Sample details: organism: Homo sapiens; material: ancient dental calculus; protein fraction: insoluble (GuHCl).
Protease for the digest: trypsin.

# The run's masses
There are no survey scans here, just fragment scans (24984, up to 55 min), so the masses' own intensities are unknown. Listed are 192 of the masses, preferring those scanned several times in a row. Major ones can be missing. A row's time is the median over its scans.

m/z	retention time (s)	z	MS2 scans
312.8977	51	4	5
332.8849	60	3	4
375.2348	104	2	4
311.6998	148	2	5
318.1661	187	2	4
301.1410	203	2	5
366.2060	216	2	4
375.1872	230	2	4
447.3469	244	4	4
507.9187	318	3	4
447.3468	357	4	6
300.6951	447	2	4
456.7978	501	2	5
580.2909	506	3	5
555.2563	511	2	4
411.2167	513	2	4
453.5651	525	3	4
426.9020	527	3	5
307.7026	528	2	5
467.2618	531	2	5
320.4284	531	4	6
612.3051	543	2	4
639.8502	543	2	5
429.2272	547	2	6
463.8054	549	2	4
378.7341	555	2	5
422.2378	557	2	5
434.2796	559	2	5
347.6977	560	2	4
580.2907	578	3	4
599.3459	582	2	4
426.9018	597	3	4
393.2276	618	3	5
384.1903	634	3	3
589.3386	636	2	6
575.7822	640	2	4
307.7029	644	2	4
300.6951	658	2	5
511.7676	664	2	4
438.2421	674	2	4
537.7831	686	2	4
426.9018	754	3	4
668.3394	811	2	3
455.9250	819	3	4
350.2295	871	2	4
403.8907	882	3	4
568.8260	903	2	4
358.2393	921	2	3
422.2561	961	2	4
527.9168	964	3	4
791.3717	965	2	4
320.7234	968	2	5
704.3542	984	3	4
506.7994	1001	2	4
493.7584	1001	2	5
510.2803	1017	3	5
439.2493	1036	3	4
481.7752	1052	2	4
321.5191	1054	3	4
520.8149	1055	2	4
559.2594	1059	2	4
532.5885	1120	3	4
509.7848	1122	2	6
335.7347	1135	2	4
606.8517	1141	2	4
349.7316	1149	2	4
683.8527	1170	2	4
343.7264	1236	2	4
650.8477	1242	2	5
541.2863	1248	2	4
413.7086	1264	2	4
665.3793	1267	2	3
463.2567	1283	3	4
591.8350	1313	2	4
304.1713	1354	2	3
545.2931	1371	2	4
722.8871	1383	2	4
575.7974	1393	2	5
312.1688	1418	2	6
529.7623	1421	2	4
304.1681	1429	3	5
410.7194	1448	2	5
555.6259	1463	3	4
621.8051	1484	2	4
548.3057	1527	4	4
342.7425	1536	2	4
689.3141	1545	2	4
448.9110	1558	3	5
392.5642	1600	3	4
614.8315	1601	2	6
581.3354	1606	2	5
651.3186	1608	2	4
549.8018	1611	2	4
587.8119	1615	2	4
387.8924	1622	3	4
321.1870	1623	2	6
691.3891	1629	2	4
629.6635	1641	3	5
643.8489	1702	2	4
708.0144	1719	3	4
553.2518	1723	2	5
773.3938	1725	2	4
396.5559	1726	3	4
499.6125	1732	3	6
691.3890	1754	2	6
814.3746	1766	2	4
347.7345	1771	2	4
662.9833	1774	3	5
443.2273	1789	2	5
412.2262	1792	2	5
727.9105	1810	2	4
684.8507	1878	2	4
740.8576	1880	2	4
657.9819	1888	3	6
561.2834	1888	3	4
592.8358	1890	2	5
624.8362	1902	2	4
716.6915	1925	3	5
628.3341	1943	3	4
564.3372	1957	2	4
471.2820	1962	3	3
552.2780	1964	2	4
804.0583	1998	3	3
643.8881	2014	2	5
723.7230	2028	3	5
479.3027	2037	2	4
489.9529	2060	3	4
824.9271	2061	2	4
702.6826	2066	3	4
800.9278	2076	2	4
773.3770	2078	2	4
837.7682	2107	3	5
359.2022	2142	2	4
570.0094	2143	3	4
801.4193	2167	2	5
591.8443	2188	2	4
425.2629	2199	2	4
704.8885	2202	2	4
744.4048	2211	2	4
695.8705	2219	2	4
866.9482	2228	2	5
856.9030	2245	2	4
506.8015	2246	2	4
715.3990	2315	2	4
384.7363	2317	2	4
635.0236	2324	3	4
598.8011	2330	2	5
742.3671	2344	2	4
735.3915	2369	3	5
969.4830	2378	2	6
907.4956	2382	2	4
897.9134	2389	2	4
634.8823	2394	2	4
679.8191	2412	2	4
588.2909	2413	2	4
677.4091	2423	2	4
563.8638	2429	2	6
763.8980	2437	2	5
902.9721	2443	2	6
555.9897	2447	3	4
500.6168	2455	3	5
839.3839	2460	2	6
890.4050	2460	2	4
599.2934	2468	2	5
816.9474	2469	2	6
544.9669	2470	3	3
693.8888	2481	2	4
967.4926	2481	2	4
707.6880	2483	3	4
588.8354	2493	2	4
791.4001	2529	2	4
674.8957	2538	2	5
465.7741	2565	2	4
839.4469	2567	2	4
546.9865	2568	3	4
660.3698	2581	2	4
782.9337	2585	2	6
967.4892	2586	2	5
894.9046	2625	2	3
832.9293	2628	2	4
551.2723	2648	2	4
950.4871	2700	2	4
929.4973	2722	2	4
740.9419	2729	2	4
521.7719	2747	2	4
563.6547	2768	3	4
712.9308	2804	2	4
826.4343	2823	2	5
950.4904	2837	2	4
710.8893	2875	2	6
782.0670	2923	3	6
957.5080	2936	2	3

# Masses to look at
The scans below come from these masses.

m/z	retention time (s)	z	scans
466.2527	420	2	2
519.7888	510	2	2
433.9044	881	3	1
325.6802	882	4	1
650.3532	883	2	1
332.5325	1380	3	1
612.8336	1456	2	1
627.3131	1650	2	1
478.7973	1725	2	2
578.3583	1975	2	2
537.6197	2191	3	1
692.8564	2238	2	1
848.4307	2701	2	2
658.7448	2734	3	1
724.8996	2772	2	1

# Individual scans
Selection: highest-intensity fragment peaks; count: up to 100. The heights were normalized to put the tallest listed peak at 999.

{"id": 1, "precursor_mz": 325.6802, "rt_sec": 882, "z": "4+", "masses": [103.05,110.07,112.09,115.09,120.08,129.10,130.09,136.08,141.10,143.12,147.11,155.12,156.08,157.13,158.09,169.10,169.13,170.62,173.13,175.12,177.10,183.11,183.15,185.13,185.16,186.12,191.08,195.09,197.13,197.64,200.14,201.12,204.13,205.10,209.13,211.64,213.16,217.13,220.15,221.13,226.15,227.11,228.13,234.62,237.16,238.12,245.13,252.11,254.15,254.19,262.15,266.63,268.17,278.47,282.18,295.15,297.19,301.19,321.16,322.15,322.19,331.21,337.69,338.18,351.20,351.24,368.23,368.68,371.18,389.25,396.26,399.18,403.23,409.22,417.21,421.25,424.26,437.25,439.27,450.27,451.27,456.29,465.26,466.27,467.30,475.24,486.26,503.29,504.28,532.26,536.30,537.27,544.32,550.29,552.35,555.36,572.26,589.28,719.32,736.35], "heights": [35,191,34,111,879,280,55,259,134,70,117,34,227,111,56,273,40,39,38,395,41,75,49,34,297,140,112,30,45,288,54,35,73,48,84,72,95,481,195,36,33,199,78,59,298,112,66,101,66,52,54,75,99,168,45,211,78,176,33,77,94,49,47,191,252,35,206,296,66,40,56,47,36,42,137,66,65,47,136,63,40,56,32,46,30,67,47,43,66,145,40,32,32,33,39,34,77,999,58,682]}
What it could be:
1. AKPAVPFGGHYR, 98%
Assigned peaks:
mz,ion
589.28,y_5
120.08,Imm-F
736.35,y_6
217.13,int(PF-28)
175.12,y_1
368.68,y_6^2
169.10,int(PA)
136.08,Imm-Y
351.20,b_4-17
295.15,y_5^2
368.23,b_4
338.18,y_2
110.07,Imm-H
278.47,y_7^3
532.26,y_4
417.21,y_7^2
141.10,int(PA-28)
238.12,y_3^2
252.11,int(GGH)
268.17,int(PAV)
297.19,b_3
572.26,y_5-17
183.11,b_2-17
266.63,y_4^2
475.24,y_3
245.13,int(PF)
450.27,b_5-17
719.32,y_6-17
158.09,y_1-17
396.26,int(KPAV)
200.14,b_2
205.10,int(FG)
399.18,int(FGGH)
197.13,int(VP)
177.10,int(FG-28)
169.13,int(VP-28)
112.09,Imm-R-17
321.16,y_2-17
226.15,int(KP)
195.09,int(GH)
467.30,b_5

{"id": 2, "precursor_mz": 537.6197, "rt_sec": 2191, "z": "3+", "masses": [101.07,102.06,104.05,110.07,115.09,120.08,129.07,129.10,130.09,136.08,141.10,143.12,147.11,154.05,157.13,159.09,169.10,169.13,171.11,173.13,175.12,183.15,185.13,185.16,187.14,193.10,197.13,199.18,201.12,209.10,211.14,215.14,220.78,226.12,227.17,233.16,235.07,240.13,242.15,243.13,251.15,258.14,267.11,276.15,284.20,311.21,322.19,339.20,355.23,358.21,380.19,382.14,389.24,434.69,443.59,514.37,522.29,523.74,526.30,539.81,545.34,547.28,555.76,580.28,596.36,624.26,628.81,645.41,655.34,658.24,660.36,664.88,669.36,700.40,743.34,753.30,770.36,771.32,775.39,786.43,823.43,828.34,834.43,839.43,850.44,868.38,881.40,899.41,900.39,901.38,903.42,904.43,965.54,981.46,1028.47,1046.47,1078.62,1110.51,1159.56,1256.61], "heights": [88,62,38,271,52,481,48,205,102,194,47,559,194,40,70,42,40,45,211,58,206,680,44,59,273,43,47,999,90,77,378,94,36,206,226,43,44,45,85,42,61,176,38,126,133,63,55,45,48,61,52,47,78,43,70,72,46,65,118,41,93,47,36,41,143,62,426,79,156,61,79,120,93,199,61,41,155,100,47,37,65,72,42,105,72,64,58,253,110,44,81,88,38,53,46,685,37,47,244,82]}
What it could be:
1. IIGAPLFEDEHLEK, 99%
Assigned peaks:
mz,ion
199.18,a_2
1046.47,y_8
183.15,int(PL-28)
143.12,int(IG-28)
120.08,Imm-F
628.81,y_10^2
211.14,int(PL)
110.07,Imm-H
899.41,y_7
1159.56,y_9
227.17,b_2
171.11,int(IG)
226.12,int(GAP)
129.10,y_1-18
147.11,y_1
258.14,y_2-18
655.34,y_5
770.36,y_6
284.20,b_3
276.15,y_2
526.30,y_4
130.09,y_1-17
215.14,int(LE-28)
101.07,int(GA-28)
242.15,int(IGA)
1256.61,y_10
389.24,y_3
523.74,y_8^2
102.06,Imm-E
251.15,int(HL)
358.21,int(PLF)
881.40,y_7-18
380.19,int(EHL)
129.07,int(GA)
355.23,b_4
141.10,int(AP-28)
1028.47,y_8-18
339.20,int(IGAP)
243.13,int(LE)
580.28,y_9^2
169.10,int(AP)
267.11,int(EH)

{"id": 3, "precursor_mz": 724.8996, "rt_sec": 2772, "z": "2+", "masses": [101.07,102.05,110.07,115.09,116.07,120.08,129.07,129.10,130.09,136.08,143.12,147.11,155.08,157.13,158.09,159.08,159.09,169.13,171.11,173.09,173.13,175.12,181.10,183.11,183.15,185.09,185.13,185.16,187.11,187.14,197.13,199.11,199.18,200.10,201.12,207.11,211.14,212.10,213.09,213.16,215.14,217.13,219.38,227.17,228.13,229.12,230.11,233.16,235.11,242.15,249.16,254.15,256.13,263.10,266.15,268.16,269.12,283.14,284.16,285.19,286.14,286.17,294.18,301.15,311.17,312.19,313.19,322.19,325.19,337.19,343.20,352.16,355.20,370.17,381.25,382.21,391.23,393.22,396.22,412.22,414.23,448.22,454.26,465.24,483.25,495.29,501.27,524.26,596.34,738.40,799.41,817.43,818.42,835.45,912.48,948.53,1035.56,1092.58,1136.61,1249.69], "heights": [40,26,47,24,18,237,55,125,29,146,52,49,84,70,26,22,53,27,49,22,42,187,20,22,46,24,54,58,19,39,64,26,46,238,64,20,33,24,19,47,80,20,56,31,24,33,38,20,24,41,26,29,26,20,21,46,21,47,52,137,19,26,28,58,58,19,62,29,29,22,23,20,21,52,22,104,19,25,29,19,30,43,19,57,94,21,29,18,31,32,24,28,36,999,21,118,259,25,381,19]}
What it could be:
1. AGAITSIPTLMAFR, 99%
Assigned peaks:
mz,ion
835.45,y_7
1136.61,y_10
1035.56,y_9
200.10,b_3
120.08,Imm-F
175.12,y_1
285.19,a_4
948.53,y_8
483.25,b_6-18
215.14,int(IT)
157.13,int(AI-28)
197.13,int(IT-18)
201.12,int(SI)
313.19,b_4
129.07,b_2
185.13,int(AI)
171.11,int(PT-28)
183.15,int(IP-28)
268.16,int(AIT-18)
173.13,int(SI-28)
242.15,int(GAI)
101.07,a_2
187.14,int(IT-28)
818.42,y_7-17
211.14,int(IP)
738.40,y_6
596.34,b_7-18
414.23,b_5
501.27,b_6
322.19,y_2
396.22,b_5-18
294.18,int(IPT-18)
817.43,y_7-18
158.09,y_1-17
286.17,int(AIT)
199.11,int(PT)
393.22,y_3
343.20,int(GAIT)
183.11,int(SI-18)
181.10,int(PT-18)
312.19,int(IPT)
1249.69,y_11
524.26,y_4

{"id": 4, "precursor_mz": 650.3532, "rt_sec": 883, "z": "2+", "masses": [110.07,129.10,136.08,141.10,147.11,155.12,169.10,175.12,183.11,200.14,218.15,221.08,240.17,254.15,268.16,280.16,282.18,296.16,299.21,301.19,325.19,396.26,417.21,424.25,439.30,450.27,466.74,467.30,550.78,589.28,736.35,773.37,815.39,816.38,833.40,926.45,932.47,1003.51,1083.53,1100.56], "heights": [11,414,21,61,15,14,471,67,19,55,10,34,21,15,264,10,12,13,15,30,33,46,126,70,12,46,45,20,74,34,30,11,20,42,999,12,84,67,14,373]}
The same neutral mass as scan 1, in a different charge state and at about the same time. Recurring here: scan 1's b_2, b_5, y_1, y_5, y_6 and y_7^2.
What it could be:
1. AKPAVPFGGHYR, 99%
Assigned peaks:
mz,ion
833.40,y_7
169.10,int(PA)
1100.56,y_10
268.16,int(PAV)
417.21,y_7^2
932.47,y_8
550.78,y_10^2
175.12,y_1
1003.51,y_9
141.10,int(PA-28)
200.14,b_2
450.27,b_5-17
396.26,int(KPAV)
466.74,y_8^2
816.38,y_7-17
589.28,y_5
736.35,y_6
136.08,Imm-Y
467.30,b_5
183.11,b_2-17
1083.53,y_10-17
439.30,a_5
110.07,Imm-H
280.16,b_3-17

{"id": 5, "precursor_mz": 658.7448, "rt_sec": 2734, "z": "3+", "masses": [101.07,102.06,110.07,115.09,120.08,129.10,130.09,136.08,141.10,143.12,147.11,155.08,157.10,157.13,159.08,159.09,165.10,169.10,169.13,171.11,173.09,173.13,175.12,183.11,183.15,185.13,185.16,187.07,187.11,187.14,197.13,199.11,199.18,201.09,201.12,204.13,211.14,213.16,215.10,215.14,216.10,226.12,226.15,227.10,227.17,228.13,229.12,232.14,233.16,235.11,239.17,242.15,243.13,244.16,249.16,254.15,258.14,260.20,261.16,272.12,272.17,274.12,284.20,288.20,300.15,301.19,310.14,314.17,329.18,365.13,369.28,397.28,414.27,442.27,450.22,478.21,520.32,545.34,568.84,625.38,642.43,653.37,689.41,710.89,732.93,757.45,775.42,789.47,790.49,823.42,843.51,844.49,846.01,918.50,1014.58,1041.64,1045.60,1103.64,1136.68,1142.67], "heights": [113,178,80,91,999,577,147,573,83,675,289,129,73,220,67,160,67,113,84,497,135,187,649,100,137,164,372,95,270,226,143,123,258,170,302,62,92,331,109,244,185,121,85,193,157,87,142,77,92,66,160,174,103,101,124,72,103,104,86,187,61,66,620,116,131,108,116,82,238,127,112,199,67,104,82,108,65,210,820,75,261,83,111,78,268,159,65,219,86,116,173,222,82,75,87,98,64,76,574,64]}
What it could be:
1. GLLLISGAIPGPKN(+0.98)GVVLVR, 98%
Assigned peaks:
mz,ion
568.84,y_11^2
143.12,a_2
175.12,y_1
284.20,b_3
1136.68,y_11
171.11,b_2
732.93,y_15^2
642.43,y_6
329.18,int(ISGA)
789.47,y_16^2
397.28,b_4
272.12,int(N(+0.98)GV)
216.10,int(SGA)
242.15,int(GAI)
757.45,y_7
369.28,a_4
689.41,y_14^2
258.14,int(ISG)
846.01,y_17^2
625.38,y_12^2
520.32,y_10^2

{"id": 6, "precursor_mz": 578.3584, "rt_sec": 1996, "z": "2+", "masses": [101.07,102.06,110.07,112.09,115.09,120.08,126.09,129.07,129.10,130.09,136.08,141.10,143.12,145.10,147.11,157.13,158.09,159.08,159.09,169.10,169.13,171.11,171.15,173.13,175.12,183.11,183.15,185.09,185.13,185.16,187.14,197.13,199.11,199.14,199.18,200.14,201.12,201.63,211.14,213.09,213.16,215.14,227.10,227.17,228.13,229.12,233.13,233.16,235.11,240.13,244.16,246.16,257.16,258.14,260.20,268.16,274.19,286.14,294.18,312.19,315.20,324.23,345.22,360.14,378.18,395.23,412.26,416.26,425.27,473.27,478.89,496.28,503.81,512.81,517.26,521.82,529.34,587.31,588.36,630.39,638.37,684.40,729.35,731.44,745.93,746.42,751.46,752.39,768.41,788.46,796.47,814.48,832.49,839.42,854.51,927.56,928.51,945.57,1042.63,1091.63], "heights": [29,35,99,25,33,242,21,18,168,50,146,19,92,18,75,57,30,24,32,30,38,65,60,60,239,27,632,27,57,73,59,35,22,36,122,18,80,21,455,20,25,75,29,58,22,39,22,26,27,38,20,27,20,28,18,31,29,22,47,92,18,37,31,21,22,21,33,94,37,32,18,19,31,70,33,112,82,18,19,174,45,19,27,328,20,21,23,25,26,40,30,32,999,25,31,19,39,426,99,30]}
What it could be:
1. LPLTTTIAAVR, 50%
2. LPITTTIAAVR, 50%
I/L variants: identical fragment masses.
Assigned peaks (best match):
mz,ion
832.49,y_8
183.15,a_2
211.14,b_2
945.57,y_9
731.44,y_7
175.12,y_1
630.39,y_6
521.82,y_10^2
1042.63,y_10
416.26,y_4
143.12,int(AV-28)
312.19,int(PLT)
529.34,y_5
215.14,int(LT)
512.81,y_10-18^2
171.11,int(AV)
187.14,int(LT-28)
185.13,int(IA)
157.13,int(IA-28)
294.18,int(PLT-18)
425.27,b_4
324.23,b_3
197.13,int(LT-18)
814.48,y_8-18
345.22,y_3
158.09,y_1-17
274.19,y_2
112.09,Imm-R-17
257.16,y_2-17
927.56,y_9-18

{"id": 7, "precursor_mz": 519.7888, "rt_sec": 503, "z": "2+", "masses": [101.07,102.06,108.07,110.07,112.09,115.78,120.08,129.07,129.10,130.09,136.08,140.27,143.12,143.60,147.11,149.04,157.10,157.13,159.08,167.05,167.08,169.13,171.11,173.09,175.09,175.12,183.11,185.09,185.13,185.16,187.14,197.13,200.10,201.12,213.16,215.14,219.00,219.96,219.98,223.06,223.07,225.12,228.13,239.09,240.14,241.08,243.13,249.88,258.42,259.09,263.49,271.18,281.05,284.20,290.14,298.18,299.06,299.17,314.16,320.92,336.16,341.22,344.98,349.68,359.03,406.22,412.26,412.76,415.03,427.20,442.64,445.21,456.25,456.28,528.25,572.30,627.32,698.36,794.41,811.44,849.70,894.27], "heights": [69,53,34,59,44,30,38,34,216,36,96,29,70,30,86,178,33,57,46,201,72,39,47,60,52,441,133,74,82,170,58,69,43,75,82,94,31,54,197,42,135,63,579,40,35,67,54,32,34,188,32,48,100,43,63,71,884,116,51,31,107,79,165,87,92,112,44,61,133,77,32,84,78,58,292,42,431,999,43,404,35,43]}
What it could be:
1. GAVIAVTHDR, 50%
2. GAVLAVTHDR, 50%
I/L variants: identical fragment masses.
Assigned peaks (best match):
mz,ion
698.36,y_6
228.13,b_3
175.12,y_1
627.32,y_5
811.44,y_7
528.25,y_4
185.16,int(VI-28)
183.11,int(VT-18)
406.22,y_7^2
349.68,y_6^2
213.16,int(VI)
185.13,int(IA)
341.22,b_4
427.20,y_3
201.12,int(VT)
143.12,int(AV-28)
101.07,a_2
290.14,y_2
110.07,Imm-H
157.13,int(IA-28)
314.16,y_5^2
171.11,int(AV)
412.26,b_5
112.09,Imm-R-17
284.20,int(AVI)
794.41,y_7-17
129.07,b_2

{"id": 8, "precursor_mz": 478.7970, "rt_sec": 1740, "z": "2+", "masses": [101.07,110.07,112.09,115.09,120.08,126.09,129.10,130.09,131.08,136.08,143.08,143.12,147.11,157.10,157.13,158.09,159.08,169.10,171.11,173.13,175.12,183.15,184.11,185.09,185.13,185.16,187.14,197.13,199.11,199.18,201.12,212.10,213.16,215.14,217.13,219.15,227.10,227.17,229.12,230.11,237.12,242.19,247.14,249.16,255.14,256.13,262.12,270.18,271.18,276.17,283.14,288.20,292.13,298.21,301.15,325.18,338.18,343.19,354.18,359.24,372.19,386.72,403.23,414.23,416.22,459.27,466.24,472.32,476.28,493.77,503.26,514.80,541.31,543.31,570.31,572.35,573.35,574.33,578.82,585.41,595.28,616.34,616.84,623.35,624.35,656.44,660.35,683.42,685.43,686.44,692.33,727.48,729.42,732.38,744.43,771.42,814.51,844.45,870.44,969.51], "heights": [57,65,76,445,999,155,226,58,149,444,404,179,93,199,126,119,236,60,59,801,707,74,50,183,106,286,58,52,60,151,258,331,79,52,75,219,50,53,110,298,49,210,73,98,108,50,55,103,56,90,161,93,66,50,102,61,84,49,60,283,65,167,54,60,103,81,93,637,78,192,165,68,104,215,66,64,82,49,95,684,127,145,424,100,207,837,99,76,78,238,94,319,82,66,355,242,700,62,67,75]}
What it could be:
1. AASAALIALR, 99%
Assigned peaks:
mz,ion
656.44,y_6
175.12,y_1
814.51,y_8
585.41,y_5
472.32,y_4
115.09,a_2
143.08,b_2
212.10,b_3-18
727.48,y_7
230.11,b_3
359.24,y_3
283.14,b_4-18
158.09,y_1-17
301.15,b_4
288.20,y_2
112.09,Imm-R-17
372.19,b_5
354.18,b_5-18
271.18,y_2-17
298.21,int(ALI)
343.19,int(SAAL)

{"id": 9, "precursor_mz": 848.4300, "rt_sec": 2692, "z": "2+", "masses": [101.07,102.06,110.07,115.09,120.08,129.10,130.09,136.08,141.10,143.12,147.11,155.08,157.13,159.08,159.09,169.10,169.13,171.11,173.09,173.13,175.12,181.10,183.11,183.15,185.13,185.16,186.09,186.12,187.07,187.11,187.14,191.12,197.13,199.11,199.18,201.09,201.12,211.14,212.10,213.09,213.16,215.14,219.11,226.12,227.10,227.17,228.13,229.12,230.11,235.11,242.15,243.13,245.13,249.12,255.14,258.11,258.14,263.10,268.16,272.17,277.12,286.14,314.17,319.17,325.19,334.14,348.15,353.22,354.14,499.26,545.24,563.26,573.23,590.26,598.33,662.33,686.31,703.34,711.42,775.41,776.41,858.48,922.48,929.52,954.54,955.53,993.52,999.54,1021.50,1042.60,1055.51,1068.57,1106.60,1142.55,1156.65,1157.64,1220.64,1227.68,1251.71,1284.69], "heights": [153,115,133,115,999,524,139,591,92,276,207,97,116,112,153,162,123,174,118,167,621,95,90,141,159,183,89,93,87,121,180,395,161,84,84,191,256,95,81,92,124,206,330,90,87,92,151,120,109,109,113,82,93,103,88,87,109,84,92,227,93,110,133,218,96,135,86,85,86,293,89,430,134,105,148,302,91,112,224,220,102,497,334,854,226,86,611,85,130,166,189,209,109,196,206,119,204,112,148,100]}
What it could be:
1. AFEGANIAFLVGSM(+15.99)PR, 99%
Assigned peaks:
mz,ion
120.08,Imm-F
929.52,y_9-64
175.12,y_1
993.52,y_9
858.48,y_8-64
563.26,y_5
191.12,a_2
922.48,y_8
219.11,b_2
662.33,y_6
499.26,y_5-64
272.17,y_2
711.42,y_7-64
775.41,y_7
1156.65,y_11-64
1220.64,y_11
1042.60,y_10-64
598.33,y_6-64
334.14,int(FEG)
573.23,b_6-17
102.06,Imm-E
703.34,b_7
1227.68,y_12-64
1106.60,y_10
590.26,b_6
686.31,b_7-17
255.14,y_2-17
258.11,int(EGA)
348.15,b_3

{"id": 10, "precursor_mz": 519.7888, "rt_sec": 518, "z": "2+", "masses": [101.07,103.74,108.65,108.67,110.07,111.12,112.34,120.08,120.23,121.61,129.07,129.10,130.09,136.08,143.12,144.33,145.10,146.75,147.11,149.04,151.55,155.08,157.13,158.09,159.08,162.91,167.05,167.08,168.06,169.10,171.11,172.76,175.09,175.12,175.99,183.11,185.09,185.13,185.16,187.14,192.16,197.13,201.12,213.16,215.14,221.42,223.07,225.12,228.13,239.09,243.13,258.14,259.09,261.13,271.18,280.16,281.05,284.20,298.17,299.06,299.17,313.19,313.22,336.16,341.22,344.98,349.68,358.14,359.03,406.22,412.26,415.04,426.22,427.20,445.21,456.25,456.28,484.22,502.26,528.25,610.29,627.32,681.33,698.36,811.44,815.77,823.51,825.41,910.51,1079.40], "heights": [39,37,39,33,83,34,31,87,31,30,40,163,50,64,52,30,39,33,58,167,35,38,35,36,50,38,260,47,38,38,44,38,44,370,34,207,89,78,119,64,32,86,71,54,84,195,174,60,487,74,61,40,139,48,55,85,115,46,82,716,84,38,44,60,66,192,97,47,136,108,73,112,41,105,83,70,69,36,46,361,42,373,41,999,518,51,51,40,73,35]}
What it could be:
1. GAVIAVTHDR, 50%
2. GAVLAVTHDR, 50%
I/L variants: identical fragment masses.
Assigned peaks (best match):
mz,ion
698.36,y_6
811.44,y_7
228.13,b_3
627.32,y_5
175.12,y_1
528.25,y_4
183.11,int(VT-18)
185.16,int(VI-28)
406.22,y_7^2
427.20,y_3
349.68,y_6^2
110.07,Imm-H
185.13,int(IA)
910.51,y_8
412.26,b_5
201.12,int(VT)
341.22,b_4
213.16,int(VI)
143.12,int(AV-28)
284.20,int(AVI)
171.11,int(AV)
313.22,a_4
610.29,y_5-17
681.33,y_6-17
129.07,b_2
101.07,a_2
158.09,y_1-17
157.13,int(IA-28)

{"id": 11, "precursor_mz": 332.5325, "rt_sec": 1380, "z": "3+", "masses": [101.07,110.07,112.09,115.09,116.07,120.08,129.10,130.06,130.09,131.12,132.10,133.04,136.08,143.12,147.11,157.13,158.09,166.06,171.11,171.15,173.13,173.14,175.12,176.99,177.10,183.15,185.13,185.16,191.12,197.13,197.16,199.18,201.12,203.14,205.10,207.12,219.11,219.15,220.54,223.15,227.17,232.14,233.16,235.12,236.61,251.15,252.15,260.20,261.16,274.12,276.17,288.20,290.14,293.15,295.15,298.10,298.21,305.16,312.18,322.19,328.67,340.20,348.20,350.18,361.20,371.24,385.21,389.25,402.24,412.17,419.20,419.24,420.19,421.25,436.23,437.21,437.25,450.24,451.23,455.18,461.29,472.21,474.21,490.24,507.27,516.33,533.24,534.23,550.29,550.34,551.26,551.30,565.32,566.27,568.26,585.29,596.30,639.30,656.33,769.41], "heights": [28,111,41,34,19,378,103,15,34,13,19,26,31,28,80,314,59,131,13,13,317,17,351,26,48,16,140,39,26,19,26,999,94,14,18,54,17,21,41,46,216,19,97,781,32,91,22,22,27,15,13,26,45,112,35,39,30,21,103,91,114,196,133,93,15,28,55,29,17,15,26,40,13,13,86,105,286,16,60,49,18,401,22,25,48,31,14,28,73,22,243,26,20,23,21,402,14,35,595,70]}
What it could be:
1. LLLAIC(+57.02)HR, 99%
Assigned peaks:
mz,ion
199.18,a_2
656.33,y_5
585.29,y_4
472.21,y_3
175.12,y_1
157.13,int(LA-28)
227.17,b_2
185.13,int(LA)
328.67,y_5^2
293.15,y_4^2
110.07,Imm-H
312.18,y_2
769.41,y_6
158.09,y_1-17
385.21,y_6^2
455.18,y_3-17
112.09,Imm-R-17
298.10,int(C(+57.02)H)
295.15,y_2-17
639.30,y_5-17
236.61,y_3^2
298.21,int(LLA)
133.04,Imm-C(cam)
568.26,y_4-17
274.12,int(IC(+57.02))

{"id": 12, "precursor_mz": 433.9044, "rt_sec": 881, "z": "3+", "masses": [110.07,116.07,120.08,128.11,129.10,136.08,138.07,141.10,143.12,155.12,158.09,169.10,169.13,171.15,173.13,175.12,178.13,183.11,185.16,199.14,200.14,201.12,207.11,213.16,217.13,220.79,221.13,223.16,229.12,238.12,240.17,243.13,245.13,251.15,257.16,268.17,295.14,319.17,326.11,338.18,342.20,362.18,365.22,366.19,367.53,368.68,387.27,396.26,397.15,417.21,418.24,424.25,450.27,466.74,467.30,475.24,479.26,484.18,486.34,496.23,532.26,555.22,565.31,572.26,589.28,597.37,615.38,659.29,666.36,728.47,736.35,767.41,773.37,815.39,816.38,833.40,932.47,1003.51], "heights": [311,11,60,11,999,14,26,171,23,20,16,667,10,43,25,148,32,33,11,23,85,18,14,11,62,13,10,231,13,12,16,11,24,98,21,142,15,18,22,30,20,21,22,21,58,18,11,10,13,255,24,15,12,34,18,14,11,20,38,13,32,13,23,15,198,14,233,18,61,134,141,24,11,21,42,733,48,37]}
The same neutral mass as scan 1, in a different charge state and at about the same time. The peaks in common include scan 1's y_3, y_3^2, y_4, y_5, y_5^2, y_6, y_6^2 and y_7^2.
What it could be:
1. AKPAVPFGGHYR, 98%
Assigned peaks:
mz,ion
833.40,y_7
110.07,Imm-H
417.21,y_7^2
589.28,y_5
175.12,y_1
268.17,int(PAV)
736.35,y_6
200.14,b_2
120.08,Imm-F
367.53,y_10^3
932.47,y_8
816.38,y_7-17
1003.51,y_9
466.74,y_8^2
183.11,b_2-17
532.26,y_4
338.18,y_2
365.22,int(PAVP)
467.30,b_5
659.29,int(PFGGHY)
368.68,y_6^2
158.09,y_1-17
295.14,y_5^2
572.26,y_5-17
136.08,Imm-Y
475.24,y_3
496.23,int(PFGGH)
450.27,b_5-17
238.12,y_3^2
396.26,int(KPAV)

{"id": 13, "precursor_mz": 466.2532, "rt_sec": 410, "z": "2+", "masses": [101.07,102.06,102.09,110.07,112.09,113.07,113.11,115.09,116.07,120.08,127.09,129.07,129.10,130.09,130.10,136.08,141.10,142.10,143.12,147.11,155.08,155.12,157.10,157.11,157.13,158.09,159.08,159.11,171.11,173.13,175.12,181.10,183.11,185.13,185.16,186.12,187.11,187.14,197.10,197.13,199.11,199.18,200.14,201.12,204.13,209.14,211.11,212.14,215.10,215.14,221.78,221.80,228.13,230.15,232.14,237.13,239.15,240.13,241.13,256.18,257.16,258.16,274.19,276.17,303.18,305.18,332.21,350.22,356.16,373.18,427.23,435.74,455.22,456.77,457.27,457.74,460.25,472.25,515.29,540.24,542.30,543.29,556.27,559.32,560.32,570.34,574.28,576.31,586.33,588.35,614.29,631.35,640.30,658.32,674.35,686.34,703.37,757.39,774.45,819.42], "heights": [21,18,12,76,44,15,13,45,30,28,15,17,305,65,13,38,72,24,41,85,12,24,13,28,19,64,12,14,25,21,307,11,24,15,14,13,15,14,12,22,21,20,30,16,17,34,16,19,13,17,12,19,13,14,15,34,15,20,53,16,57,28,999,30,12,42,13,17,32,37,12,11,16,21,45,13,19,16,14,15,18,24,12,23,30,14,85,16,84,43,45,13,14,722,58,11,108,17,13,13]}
What it could be:
1. TRDVADVR, 99%
Assigned peaks:
mz,ion
274.19,y_2
658.32,b_6
175.12,y_1
158.09,y_1-17
674.35,y_6
257.16,y_2-17
241.13,b_2-17
112.09,Imm-R-17
143.12,int(VA-28)
373.18,b_3
356.16,b_3-17
258.16,b_2
157.11,y_1-18
171.11,int(VA)
543.29,b_5
559.32,y_5
460.25,y_4
757.39,b_7
256.18,y_2-18
455.22,b_4-17
472.25,b_4
187.11,int(DV-28)
515.29,a_5
640.30,b_6-18
215.10,int(DV)
457.74,prec-17^2

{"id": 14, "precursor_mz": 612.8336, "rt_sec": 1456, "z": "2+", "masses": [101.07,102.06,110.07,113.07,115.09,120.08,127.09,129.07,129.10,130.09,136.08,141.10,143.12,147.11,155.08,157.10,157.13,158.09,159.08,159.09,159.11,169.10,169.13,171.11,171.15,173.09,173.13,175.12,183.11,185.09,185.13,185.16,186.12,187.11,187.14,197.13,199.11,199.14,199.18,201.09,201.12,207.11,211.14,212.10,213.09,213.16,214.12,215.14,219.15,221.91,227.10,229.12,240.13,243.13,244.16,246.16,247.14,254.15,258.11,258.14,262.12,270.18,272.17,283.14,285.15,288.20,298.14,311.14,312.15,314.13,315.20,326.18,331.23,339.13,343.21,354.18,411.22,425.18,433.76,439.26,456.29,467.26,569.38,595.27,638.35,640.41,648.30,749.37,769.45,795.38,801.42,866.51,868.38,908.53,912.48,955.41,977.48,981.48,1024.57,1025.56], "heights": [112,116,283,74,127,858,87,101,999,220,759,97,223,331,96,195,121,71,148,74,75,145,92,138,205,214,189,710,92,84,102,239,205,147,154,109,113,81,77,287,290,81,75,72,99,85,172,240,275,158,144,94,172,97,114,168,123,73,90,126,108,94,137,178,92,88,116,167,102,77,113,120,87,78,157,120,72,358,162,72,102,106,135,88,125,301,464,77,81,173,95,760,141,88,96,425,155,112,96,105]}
What it could be:
1. AEGTPEAIIPAR, 99%
Assigned peaks:
mz,ion
866.51,y_8
175.12,y_1
640.41,y_6
201.09,b_2
173.09,a_2
246.16,y_2
433.76,y_8^2
343.21,y_3
569.38,y_5
326.18,y_3-17
298.14,int(PEA)
102.06,Imm-E
456.29,y_4
1024.57,y_10
258.11,b_3
769.45,y_7
411.22,int(PEAI)
439.26,y_4-17
158.09,y_1-17

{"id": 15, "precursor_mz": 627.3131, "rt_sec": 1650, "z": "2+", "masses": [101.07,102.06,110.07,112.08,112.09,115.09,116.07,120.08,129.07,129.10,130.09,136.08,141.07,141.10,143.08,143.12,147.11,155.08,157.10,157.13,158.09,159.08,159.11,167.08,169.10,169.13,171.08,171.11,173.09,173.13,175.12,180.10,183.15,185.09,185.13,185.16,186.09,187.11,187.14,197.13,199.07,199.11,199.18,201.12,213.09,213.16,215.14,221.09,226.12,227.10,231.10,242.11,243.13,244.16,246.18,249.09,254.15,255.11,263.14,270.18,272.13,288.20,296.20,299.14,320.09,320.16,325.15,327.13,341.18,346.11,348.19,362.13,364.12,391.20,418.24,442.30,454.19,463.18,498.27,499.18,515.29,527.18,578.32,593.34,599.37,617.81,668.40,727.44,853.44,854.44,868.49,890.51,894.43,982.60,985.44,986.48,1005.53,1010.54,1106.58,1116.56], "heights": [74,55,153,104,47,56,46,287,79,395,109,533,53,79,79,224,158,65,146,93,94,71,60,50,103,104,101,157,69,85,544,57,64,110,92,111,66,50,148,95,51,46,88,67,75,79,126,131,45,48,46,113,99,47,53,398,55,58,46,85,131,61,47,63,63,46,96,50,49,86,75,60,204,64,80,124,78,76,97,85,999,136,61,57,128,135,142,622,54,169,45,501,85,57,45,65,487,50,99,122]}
What it could be:
1. M(+15.99)TDYVLPSGVR, 99%
Assigned peaks:
mz,ion
515.29,y_5
727.44,y_7
175.12,y_1
136.08,Imm-Y
890.51,y_8
1005.53,y_9
249.09,b_2
129.10,int(GV-28)
364.12,b_3
157.10,int(GV)
527.18,b_4
221.09,a_2
242.11,int(PSG)
185.16,int(VL-28)
185.09,b_2-64
1106.58,y_10
498.27,y_5-17
158.09,y_1-17
346.11,b_3-18
499.18,a_4
418.24,y_4
213.16,int(VL)
463.18,b_4-64
341.18,int(PSGV)
112.09,Imm-R-17
263.14,int(YV)

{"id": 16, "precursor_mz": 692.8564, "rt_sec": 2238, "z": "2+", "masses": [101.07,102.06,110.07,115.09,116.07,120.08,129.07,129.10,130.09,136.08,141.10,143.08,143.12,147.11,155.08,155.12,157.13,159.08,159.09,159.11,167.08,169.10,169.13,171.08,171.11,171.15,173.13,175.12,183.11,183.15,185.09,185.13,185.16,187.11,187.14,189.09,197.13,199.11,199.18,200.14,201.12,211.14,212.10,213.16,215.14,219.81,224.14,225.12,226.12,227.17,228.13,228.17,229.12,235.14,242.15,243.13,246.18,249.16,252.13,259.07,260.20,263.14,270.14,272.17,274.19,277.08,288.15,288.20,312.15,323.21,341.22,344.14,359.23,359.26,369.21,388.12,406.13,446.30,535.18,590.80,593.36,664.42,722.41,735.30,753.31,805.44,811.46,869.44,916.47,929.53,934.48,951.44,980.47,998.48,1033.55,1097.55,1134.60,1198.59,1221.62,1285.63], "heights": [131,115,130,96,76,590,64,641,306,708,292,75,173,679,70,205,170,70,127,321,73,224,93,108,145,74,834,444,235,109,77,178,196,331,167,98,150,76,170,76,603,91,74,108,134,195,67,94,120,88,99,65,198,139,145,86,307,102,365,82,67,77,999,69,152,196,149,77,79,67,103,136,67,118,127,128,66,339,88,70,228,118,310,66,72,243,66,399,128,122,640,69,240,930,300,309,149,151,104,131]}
What it could be:
1. VSTVEM(+15.99)EFSLVK, 99%
Assigned peaks:
mz,ion
270.14,b_3-18
998.48,y_8
147.11,y_1
129.10,y_1-18
934.48,y_8-64
120.08,Imm-F
869.44,y_7
446.30,y_4
187.11,b_2
159.11,a_2
722.41,y_6
1097.55,y_9
246.18,y_2
130.09,y_1-17
1033.55,y_9-64
805.44,y_7-64
980.47,y_8-18
593.36,y_5
169.10,b_2-18
1198.59,y_10
288.15,b_3
1134.60,y_10-64
1285.63,y_11
388.12,int(EM(+15.99)E-18)
369.21,b_4-18
359.26,y_3
102.06,Imm-E
1221.62,y_11-64
590.80,y_10-18^2
406.13,int(EM(+15.99)E)
228.17,y_2-18

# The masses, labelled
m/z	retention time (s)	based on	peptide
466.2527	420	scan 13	TRDVADVR
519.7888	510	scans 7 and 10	GAVIAVTHDR (I or L uncertain)
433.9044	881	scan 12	AKPAVPFGGHYR
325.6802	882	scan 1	AKPAVPFGGHYR
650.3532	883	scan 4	AKPAVPFGGHYR
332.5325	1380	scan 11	LLLAIC(+57.02)HR
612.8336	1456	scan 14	AEGTPEAIIPAR
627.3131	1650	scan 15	M(+15.99)TDYVLPSGVR
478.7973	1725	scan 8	AASAALIALR
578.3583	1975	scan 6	LPLTTTIAAVR (I or L uncertain)
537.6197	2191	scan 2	IIGAPLFEDEHLEK
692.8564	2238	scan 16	VSTVEM(+15.99)EFSLVK
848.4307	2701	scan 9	AFEGANIAFLVGSM(+15.99)PR
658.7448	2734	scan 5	GLLLISGAIPGPKN(+0.98)GVVLVR
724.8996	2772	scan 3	AGAITSIPTLMAFR